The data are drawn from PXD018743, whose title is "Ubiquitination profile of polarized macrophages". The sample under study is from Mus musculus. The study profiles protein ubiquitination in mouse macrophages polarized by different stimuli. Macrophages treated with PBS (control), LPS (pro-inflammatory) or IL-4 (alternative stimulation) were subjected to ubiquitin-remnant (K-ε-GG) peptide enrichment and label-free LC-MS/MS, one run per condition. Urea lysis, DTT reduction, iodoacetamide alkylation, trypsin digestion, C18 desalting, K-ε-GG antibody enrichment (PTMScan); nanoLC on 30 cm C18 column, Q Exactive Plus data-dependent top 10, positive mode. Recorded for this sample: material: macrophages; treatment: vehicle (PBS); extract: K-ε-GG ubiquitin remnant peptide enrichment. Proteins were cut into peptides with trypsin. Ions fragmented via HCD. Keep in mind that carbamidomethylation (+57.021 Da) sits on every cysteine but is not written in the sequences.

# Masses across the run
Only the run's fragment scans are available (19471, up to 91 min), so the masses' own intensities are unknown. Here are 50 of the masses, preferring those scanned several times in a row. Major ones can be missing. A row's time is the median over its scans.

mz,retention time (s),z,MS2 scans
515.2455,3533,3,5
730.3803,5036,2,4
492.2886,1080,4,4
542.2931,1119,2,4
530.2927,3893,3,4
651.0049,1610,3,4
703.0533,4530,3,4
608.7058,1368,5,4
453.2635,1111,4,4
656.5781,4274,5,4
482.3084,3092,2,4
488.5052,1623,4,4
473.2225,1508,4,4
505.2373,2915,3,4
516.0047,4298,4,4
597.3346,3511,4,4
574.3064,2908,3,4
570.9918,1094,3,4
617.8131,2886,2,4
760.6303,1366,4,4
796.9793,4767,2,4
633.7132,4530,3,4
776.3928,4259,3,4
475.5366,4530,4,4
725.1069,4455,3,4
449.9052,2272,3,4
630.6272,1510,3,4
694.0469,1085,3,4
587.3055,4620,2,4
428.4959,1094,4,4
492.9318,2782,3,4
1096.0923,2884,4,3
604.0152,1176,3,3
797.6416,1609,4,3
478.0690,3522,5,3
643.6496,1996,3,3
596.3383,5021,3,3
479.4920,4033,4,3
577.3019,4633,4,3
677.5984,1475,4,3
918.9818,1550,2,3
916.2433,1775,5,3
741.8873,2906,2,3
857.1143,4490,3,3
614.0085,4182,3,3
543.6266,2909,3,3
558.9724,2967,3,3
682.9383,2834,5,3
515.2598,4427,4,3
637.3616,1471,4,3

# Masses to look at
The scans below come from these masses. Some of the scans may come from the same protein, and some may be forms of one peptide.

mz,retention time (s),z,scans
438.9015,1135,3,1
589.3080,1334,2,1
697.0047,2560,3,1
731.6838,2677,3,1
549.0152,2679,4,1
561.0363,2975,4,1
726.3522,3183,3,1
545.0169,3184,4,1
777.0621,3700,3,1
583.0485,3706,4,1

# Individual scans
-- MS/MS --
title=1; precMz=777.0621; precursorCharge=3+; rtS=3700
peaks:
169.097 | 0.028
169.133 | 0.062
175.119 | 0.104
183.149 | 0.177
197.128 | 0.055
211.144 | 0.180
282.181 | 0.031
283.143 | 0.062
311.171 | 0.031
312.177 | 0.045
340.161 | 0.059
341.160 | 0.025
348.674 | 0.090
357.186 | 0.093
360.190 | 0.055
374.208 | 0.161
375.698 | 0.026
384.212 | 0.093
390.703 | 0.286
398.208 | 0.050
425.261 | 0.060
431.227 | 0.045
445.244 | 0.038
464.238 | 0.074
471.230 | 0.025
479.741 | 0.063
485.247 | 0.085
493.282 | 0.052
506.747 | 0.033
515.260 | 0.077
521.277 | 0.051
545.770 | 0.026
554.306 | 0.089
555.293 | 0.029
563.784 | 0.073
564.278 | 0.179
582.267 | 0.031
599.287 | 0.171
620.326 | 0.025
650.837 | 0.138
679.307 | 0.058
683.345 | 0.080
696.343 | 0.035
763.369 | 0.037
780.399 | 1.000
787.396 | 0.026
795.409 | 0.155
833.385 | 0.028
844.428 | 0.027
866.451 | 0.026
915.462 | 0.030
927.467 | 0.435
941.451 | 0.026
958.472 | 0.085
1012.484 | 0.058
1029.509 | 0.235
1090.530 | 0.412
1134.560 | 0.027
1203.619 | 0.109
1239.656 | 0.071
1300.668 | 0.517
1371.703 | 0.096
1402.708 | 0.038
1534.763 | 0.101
Possible sequences:
* NK(gg)QNPVYAPLYFPEELHR (prob. 0.99)
Protein: Heme oxygenase 1 (Hmox1, P14901)
Peak annotations:
169.097	int(AP)
169.133	int(PV-CO)
175.119	y1
183.149	int(PL-CO)
197.128	int(PV)
211.144	int(PL)
282.181	int(APL)
311.171	int(NPV)
312.177	y2
340.161	b2-NH3
348.674	b5²⁺
357.186	b2
360.190	int(PVY)
374.208	int(PLY)
390.703	y6²⁺
398.208	b6²⁺
425.261	y3
431.227	int(PVYA)
445.244	int(YAPL)
464.238	y7²⁺
471.230	b7-NH3²⁺
479.741	b7²⁺
485.247	b3
506.747	b8-NH3²⁺
515.260	b8²⁺
521.277	int(PLYF)
545.770	y8²⁺
554.306	y4
563.784	b9²⁺
582.267	b4-NH3
599.287	b4
620.326	b10²⁺
650.837	y10²⁺
683.345	y5
696.343	b5
763.369	y6-NH3
780.399	y6
795.409	b6
927.467	y7
941.451	b7-NH3
958.472	b7
1012.484	b8-NH3
1029.509	b8
1090.530	y8
1203.619	y9
1239.656	b10
1300.668	y10
1371.703	y11
1402.708	b11
1534.763	y12

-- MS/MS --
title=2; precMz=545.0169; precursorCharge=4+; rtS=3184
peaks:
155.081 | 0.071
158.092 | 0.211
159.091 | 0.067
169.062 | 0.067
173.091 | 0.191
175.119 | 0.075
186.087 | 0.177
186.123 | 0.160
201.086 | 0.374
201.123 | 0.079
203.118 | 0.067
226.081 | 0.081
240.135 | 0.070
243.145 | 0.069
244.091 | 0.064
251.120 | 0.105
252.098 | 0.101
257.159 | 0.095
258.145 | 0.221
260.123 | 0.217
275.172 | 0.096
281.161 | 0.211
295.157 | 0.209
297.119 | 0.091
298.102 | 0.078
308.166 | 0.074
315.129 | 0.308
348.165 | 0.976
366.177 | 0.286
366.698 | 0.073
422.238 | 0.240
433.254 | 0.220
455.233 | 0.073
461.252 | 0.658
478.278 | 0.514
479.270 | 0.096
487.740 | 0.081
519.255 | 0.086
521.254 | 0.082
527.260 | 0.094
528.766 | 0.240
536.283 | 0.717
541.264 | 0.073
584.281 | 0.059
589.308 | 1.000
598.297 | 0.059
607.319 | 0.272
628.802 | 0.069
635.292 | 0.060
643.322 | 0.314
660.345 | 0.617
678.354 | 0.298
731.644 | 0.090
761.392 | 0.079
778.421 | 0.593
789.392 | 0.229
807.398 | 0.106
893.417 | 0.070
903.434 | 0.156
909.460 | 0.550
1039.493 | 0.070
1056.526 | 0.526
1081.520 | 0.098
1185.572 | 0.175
Possible sequences:
* EVHIQAENAEFMK(gg)NFQK (prob. 0.99)
Protein: Heme oxygenase 1 (Hmox1, P14901)
Peak annotations:
158.092	int(NA-CO)
173.091	int(AE-CO)
186.087	int(NA)
201.086	int(AE)
201.123	a2
226.081	int(EN-H2O)
240.135	b4²⁺
244.091	int(EN)
257.159	y2-H2O
258.145	y2-NH3
275.172	y2
295.157	b5-H2O²⁺
297.119	int(AEN-H2O)
315.129	int(AEN)
348.165	b3-H2O
366.177	b3
422.238	y3
455.233	y6²⁺
461.252	b4-H2O
478.278	int(VHIQ)
487.740	b9-H2O²⁺
519.255	y4-NH3
521.254	int(FMK(gg))
528.766	y7²⁺
536.283	y4
584.281	y8-H2O²⁺
589.308	b5-H2O
607.319	b5
628.802	y9²⁺
635.292	int(FMK(gg)N)
660.345	b6-H2O
678.354	b6
761.392	y5-NH3
778.421	y5
789.392	b7-H2O
807.398	b7
903.434	b8-H2O
909.460	y6
1039.493	y7-NH3
1056.526	y7
1185.572	y8

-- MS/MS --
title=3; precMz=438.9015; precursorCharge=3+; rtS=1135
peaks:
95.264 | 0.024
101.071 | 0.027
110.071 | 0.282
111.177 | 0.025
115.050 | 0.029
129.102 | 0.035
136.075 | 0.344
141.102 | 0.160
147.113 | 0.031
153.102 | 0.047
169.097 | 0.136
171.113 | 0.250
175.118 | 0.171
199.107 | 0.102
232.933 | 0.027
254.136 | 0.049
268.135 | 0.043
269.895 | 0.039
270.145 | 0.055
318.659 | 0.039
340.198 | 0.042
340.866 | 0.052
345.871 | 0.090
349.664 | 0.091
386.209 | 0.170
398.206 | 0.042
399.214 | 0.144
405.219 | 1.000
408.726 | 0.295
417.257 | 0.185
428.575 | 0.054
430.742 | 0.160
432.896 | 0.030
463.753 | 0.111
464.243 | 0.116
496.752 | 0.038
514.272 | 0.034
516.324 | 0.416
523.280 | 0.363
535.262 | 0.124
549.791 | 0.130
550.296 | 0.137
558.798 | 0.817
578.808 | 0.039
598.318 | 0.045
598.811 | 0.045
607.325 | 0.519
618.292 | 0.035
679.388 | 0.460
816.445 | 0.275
Possible sequences:
* TPATQHYVK(gg)R (prob. 0.99)
Protein: Heme oxygenase 1 (Hmox1, P14901)
Peak annotations:
101.071	imm Q
110.071	imm H
136.075	imm Y
141.102	int(PA-CO)
169.097	int(PA)
171.113	a2
175.118	y1
199.107	b2
270.145	b3
318.659	b6²⁺
340.198	y4²⁺
398.206	int(PATQ)
405.219	y9³⁺
408.726	y5²⁺
417.257	y2
432.896	p-H2O³⁺
464.243	y6-NH3²⁺
514.272	y7-H2O²⁺
516.324	y3
523.280	y7²⁺
535.262	int(PATQH)
549.791	y8-H2O²⁺
550.296	y8-H2O²⁺ iso1
558.798	y8²⁺
598.318	y9-H2O²⁺
598.811	y9-NH3²⁺
607.325	y9²⁺
679.388	y4
816.445	y5

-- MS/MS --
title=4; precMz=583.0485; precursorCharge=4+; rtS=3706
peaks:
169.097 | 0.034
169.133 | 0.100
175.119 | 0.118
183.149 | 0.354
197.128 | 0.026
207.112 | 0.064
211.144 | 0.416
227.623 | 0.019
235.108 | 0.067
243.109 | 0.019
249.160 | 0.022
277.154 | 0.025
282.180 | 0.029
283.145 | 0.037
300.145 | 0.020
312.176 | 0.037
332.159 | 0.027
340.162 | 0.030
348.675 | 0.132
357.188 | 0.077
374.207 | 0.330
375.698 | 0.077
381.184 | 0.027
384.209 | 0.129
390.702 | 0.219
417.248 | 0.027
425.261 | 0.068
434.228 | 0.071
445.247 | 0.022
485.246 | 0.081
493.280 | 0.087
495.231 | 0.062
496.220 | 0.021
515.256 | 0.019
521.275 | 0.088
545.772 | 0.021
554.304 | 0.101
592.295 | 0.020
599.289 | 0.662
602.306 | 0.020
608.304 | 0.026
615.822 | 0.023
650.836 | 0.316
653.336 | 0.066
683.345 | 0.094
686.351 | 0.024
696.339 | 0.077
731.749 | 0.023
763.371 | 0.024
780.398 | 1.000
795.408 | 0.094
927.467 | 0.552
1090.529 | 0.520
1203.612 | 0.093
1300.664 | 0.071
The same neutral mass as scan 1, at another charge and at about the same time. Recurring here: scan 1's y6, y6²⁺, y7, y8, y8²⁺, y9, y10 and y10²⁺.
Possible sequences:
* NK(gg)QNPVYAPLYFPEELHR (prob. 0.99)
Protein: Heme oxygenase 1 (Hmox1, P14901)
Peak annotations:
169.097	int(AP)
169.133	int(PV-CO)
175.119	y1
183.149	int(PL-CO)
197.128	int(PV)
207.112	int(YA-CO)
211.144	int(PL)
235.108	int(YA)
243.109	int(QN)
249.160	int(LY-CO)
277.154	int(LY)
282.180	int(APL)
300.145	b4²⁺
312.176	y2
332.159	int(YAP)
340.162	b2-NH3
348.675	b5²⁺
357.188	b2
374.207	int(PLY)
390.702	y6²⁺
425.261	y3
434.228	y10³⁺
445.247	int(YAPL)
485.246	b3
515.256	b8²⁺
521.275	int(PLYF)
545.772	y8²⁺
554.304	y4
599.289	b4
602.306	y9²⁺
650.836	y10²⁺
683.345	y5
686.351	y11²⁺
696.339	b5
763.371	y6-NH3
780.398	y6
795.408	b6
927.467	y7
1090.529	y8
1203.612	y9
1300.664	y10

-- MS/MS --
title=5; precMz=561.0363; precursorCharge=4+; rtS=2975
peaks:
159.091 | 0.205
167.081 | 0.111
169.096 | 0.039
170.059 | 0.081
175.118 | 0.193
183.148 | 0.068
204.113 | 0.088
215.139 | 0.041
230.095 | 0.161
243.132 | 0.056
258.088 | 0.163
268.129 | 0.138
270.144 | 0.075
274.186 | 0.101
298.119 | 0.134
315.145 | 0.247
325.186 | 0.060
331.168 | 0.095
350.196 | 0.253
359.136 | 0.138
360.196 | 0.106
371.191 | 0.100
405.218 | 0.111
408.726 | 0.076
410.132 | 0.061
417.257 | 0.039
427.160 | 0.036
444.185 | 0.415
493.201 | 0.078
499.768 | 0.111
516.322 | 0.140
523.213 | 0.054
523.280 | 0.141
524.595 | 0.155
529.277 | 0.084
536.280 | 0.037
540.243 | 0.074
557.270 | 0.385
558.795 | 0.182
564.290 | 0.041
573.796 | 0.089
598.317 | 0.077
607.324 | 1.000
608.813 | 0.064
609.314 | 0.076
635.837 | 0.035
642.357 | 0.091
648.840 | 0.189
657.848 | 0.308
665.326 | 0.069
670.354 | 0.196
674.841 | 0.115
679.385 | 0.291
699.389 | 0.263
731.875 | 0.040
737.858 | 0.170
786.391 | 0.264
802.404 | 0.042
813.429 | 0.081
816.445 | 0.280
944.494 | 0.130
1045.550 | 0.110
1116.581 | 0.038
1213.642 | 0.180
Compared with scan 3, the neutral mass is about 926.43 Da heavier. Recurring here: that scan's y3, y4, y5, y5²⁺, y7²⁺, y8²⁺, y9²⁺ and y9³⁺.
Possible sequences:
* WQEIIPCTPATQHYVK(gg)R (prob. 0.99)
Protein: Heme oxygenase 1 (Hmox1, P14901)
Peak annotations:
159.091	imm W
169.096	int(PA)
175.118	y1
215.139	int(EI-CO)
230.095	int(PC-CO)
243.132	int(EI)
258.088	int(PC)
270.144	int(TPA)
298.119	b2-NH3
315.145	b2
359.136	int(PCT)
371.191	int(QEI)
405.218	y9³⁺
408.726	y5²⁺
417.257	y2
427.160	b3-NH3
444.185	b3
516.322	y3
523.280	y7²⁺
524.595	y12³⁺
529.277	a4
540.243	b4-NH3
557.270	b4
558.795	y8²⁺
598.317	y9-H2O²⁺
607.324	y9²⁺
642.357	a5
648.840	y10-H2O²⁺
657.848	y10²⁺
670.354	b5
679.385	y4
737.858	y11²⁺
786.391	y12²⁺
816.445	y5
944.494	y6
1045.550	y7
1116.581	y8
1213.642	y9

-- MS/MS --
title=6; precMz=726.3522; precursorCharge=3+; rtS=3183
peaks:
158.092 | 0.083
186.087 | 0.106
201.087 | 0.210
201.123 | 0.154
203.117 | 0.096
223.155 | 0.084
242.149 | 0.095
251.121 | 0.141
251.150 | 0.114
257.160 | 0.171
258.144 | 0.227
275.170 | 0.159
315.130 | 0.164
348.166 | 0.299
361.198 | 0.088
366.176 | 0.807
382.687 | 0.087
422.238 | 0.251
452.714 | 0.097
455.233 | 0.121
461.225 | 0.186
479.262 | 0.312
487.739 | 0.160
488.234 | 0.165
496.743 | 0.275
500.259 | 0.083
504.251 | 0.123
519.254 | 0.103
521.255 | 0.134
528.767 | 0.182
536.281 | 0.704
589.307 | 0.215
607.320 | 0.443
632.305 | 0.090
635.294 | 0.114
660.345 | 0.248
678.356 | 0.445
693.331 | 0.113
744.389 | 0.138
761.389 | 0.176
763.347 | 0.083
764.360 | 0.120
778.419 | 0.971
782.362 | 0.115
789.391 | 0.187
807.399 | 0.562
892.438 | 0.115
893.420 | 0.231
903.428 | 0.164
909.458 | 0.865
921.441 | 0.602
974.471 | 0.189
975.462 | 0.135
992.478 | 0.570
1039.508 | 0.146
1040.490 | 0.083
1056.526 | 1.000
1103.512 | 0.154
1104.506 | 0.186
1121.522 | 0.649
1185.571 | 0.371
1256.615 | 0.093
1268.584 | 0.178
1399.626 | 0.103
Same neutral mass as scan 2, in a different charge state and at about the same time. Recurring here: scan 2's y3, y4, y5, y6, y6²⁺, y7, y7²⁺ and y8.
Possible sequences:
* EVHIQAENAEFMK(gg)NFQK (prob. 0.99)
Protein: Heme oxygenase 1 (Hmox1, P14901)
Peak annotations:
158.092	int(NA-CO)
186.087	int(NA)
201.087	int(AE)
201.123	a2
223.155	int(HI-CO)
242.149	int(IQ)
251.150	int(HI)
257.160	y2-H2O
258.144	y2-NH3
275.170	y2
315.130	int(AEN)
348.166	b3-H2O
366.176	b3
422.238	y3
452.714	b8-NH3²⁺
455.233	y6²⁺
461.225	b8²⁺
479.262	b4
487.739	b9-H2O²⁺
488.234	b9-NH3²⁺
496.743	b9²⁺
519.254	y4-NH3
521.255	int(FMK(gg))
528.767	y7²⁺
536.281	y4
589.307	b5-H2O
607.320	b5
635.294	int(FMK(gg)N)
660.345	b6-H2O
678.356	b6
761.389	y5-NH3
778.419	y5
789.391	b7-H2O
807.399	b7
892.438	y6-NH3
903.428	b8-H2O
909.458	y6
921.441	b8
974.471	b9-H2O
992.478	b9
1039.508	y7-NH3
1056.526	y7
1103.512	b10-H2O
1104.506	b10-H2O iso1
1121.522	b10
1185.571	y8
1256.615	y9
1268.584	b11
1399.626	b12

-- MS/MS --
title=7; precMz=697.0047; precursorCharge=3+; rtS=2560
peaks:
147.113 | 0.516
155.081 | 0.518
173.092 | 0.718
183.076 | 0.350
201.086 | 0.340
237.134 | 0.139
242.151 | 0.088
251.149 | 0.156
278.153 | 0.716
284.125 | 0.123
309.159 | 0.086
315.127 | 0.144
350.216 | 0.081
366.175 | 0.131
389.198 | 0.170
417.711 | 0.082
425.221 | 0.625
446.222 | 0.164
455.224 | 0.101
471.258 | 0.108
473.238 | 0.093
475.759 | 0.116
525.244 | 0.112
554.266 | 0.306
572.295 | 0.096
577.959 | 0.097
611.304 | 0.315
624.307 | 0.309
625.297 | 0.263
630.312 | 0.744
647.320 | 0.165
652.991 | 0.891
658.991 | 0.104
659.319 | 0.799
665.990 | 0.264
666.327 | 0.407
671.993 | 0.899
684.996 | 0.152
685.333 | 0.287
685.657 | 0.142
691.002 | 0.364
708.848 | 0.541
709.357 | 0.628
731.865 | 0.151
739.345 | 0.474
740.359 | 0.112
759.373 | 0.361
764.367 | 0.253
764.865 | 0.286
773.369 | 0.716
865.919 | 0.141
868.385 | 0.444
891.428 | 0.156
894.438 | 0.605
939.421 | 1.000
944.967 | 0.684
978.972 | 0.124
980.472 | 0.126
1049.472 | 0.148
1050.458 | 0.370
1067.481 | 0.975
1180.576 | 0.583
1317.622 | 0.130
Possible sequences:
* EATK(gg)EVHIQAENAEFMK (prob. 0.99)
Protein: Heme oxygenase 1 (Hmox1, P14901)
Peak annotations:
147.113	y1
173.092	a2
183.076	b2-H2O
201.086	b2
237.134	int(VH)
242.151	int(IQ)
251.149	int(HI)
278.153	y2
284.125	b3-H2O
315.127	int(AEN)
350.216	int(VHI)
366.175	int(EVH)
425.221	y3
446.222	b7-H2O²⁺
455.224	b7²⁺
471.258	int(K(gg)EV)
473.238	int(TK(gg)E)
525.244	y9-H2O²⁺
554.266	y4
611.304	b10²⁺
625.297	y5
630.312	y15³⁺
659.319	y11²⁺
691.002	p-H2O³⁺
708.848	y12²⁺
739.345	y6
759.373	b13-H2O²⁺
764.367	y13-H2O²⁺
764.865	y13-NH3²⁺
773.369	y13²⁺
868.385	y7
891.428	b7-H2O
894.438	y14²⁺
939.421	y8
944.967	y15²⁺
980.472	y16²⁺
1049.472	y9-H2O
1050.458	y9-NH3
1067.481	y9
1180.576	y10
1317.622	y11

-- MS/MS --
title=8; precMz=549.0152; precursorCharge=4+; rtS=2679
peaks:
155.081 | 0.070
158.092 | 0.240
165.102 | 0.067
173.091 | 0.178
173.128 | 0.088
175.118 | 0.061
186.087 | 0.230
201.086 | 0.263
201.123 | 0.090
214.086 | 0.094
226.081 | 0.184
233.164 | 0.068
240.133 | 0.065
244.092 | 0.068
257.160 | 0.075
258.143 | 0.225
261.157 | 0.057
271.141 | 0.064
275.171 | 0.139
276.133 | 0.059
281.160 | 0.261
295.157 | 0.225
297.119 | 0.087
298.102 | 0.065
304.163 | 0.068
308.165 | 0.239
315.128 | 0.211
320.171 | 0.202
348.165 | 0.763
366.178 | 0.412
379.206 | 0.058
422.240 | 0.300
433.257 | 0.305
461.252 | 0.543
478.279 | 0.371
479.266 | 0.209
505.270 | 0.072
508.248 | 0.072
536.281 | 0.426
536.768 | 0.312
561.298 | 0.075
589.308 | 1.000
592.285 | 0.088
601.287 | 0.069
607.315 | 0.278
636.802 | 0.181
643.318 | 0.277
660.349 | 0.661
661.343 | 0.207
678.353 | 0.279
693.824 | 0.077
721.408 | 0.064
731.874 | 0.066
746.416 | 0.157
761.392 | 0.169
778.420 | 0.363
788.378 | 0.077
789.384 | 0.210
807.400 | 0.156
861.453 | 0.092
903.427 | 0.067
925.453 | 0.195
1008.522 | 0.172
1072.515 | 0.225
Compared with scan 2, this peptide measures about 15.99 Da heavier. The peaks in common include scan 2's b4²⁺, b5, b6, b7, y2, y3, y4 and y5. Moved by the same mass, divided by the ion's charge: scan 2's y6 to 925.453, y7 to 1072.515, y7²⁺ to 536.768, y9²⁺ to 636.802.
Possible sequences:
* EVHIQAENAEFM(ox)K(gg)NFQK (prob. 0.99)
Protein: Heme oxygenase 1 (Hmox1, P14901)
Peak annotations:
158.092	int(NA-CO)
173.091	int(AE-CO)
186.087	int(NA)
201.086	int(AE)
201.123	a2
226.081	int(EN-H2O)
240.133	b4²⁺
244.092	int(EN)
257.160	y2-H2O
258.143	y2-NH3
275.171	y2
276.133	int(FQ)
295.157	b5-H2O²⁺
297.119	int(AEN-H2O)
304.163	b5²⁺
315.128	int(AEN)
348.165	b3-H2O
366.178	b3
379.206	int(HIQ)
422.240	y3
461.252	b4-H2O
478.279	int(VHIQ)
479.266	b4
536.281	y4
536.768	y7²⁺
589.308	b5-H2O
592.285	y8-H2O²⁺
601.287	y8²⁺
607.315	b5
636.802	y9²⁺
660.349	b6-H2O
678.353	b6
693.824	y10²⁺
761.392	y5-NH3
778.420	y5
789.384	b7-H2O
807.400	b7
861.453	y6-CH4SO
903.427	b8-H2O
925.453	y6
1008.522	y7-CH4SO
1072.515	y7

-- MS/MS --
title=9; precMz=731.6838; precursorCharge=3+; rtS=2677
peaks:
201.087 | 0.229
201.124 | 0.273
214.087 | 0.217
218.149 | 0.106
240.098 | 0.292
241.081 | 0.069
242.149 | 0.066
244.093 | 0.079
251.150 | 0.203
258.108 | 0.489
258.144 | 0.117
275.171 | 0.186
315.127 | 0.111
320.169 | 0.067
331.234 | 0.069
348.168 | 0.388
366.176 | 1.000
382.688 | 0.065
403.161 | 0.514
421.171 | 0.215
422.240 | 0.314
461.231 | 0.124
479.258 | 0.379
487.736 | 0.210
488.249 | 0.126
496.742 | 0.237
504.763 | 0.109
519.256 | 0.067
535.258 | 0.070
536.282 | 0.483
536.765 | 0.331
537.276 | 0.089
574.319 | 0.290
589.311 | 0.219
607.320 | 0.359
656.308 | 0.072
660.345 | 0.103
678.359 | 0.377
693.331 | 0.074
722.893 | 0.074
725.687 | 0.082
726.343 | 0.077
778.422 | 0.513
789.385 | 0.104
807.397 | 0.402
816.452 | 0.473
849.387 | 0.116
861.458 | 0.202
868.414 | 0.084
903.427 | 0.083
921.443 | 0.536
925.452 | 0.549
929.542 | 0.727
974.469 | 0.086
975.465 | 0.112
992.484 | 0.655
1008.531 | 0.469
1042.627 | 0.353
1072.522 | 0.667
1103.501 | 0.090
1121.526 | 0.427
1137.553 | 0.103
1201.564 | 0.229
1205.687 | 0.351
The same neutral mass as scan 8, in a different charge state and at about the same time. Recurring here: that scan's b7, y2, y3, y4, y5, y6, y7 and y7²⁺.
Possible sequences:
* EVHIQAENAEFM(ox)K(gg)NFQK (prob. 0.99)
Protein: Heme oxygenase 1 (Hmox1, P14901)
Peak annotations:
201.087	int(AE)
201.124	a2
242.149	int(IQ)
244.093	int(EN)
251.150	int(HI)
258.144	y2-NH3
275.171	y2
315.127	int(AEN)
348.168	b3-H2O
366.176	b3
422.240	y3
461.231	b8²⁺
479.258	b4
487.736	b9-H2O²⁺
496.742	b9²⁺
504.763	y7-CH4SO²⁺
519.256	y4-NH3
536.282	y4
536.765	y7²⁺
589.311	b5-H2O
607.320	b5
660.345	b6-H2O
678.359	b6
725.687	p-H2O³⁺
778.422	y5
789.385	b7-H2O
807.397	b7
849.387	y13-NH3²⁺
861.458	y6-CH4SO
903.427	b8-H2O
921.443	b8
925.452	y6
974.469	b9-H2O
975.465	b9-NH3
992.484	b9
1008.531	y7-CH4SO
1072.522	y7
1103.501	b10-H2O
1121.526	b10
1201.564	y8

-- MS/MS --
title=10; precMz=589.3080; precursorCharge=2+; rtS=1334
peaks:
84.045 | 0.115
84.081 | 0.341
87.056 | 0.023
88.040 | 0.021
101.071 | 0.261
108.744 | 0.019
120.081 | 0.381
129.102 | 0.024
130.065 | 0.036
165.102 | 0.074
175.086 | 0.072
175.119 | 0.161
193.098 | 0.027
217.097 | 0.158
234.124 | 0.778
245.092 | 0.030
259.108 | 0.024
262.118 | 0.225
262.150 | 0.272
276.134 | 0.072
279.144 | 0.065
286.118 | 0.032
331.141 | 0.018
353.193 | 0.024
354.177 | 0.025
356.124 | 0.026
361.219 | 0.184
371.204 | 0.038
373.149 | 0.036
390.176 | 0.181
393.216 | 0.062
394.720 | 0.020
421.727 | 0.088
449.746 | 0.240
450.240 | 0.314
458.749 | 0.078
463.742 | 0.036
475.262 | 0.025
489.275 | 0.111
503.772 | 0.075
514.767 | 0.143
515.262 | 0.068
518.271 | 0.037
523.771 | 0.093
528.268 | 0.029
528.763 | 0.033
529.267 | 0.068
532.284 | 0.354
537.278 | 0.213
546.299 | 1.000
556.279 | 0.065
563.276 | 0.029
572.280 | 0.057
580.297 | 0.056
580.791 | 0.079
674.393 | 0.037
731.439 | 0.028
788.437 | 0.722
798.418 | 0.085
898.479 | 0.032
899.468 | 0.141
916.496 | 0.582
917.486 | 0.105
Possible sequences:
* NFQK(gg)GQVSR (prob. 0.99)
Protein: Heme oxygenase 1 (Hmox1, P14901)
Peak annotations:
84.045	imm Q-NH3
87.056	a1
101.071	imm Q
120.081	imm F
175.119	y1
234.124	a2
245.092	b2-NH3
262.118	b2
262.150	y2
276.134	int(FQ)
361.219	y3
371.204	int(QK(gg))
373.149	b3-NH3
390.176	b3
394.720	y6²⁺
449.746	y7-H2O²⁺
450.240	y7-NH3²⁺
458.749	y7²⁺
489.275	y4
518.271	int(FQK(gg))
523.771	y8-NH3²⁺
529.267	y5-NH3
532.284	y8²⁺
546.299	y5
556.279	int(QK(gg)GQ)
580.297	p-H2O²⁺
580.791	p-NH3²⁺
788.437	y6
898.479	y7-H2O
899.468	y7-NH3
916.496	y7

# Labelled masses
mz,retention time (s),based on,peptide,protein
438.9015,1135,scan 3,TPATQHYVK(gg)R,Hmox1
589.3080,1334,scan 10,NFQK(gg)GQVSR,Hmox1
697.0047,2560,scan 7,EATK(gg)EVHIQAENAEFMK,Hmox1
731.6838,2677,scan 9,EVHIQAENAEFM(ox)K(gg)NFQK,Hmox1
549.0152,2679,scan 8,EVHIQAENAEFM(ox)K(gg)NFQK,Hmox1
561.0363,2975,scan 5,WQEIIPCTPATQHYVK(gg)R,Hmox1
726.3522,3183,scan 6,EVHIQAENAEFMK(gg)NFQK,Hmox1
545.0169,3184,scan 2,EVHIQAENAEFMK(gg)NFQK,Hmox1
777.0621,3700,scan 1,NK(gg)QNPVYAPLYFPEELHR,Hmox1
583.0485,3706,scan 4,NK(gg)QNPVYAPLYFPEELHR,Hmox1

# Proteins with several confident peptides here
- Scans 1, 2, 3, 4, 5, 6, 7, 8, 9 and 10: 6 peptides of Heme oxygenase 1 (Hmox1, P14901). These scans cover residues 19-44, 68-85 and 101-117 of its 289 residues.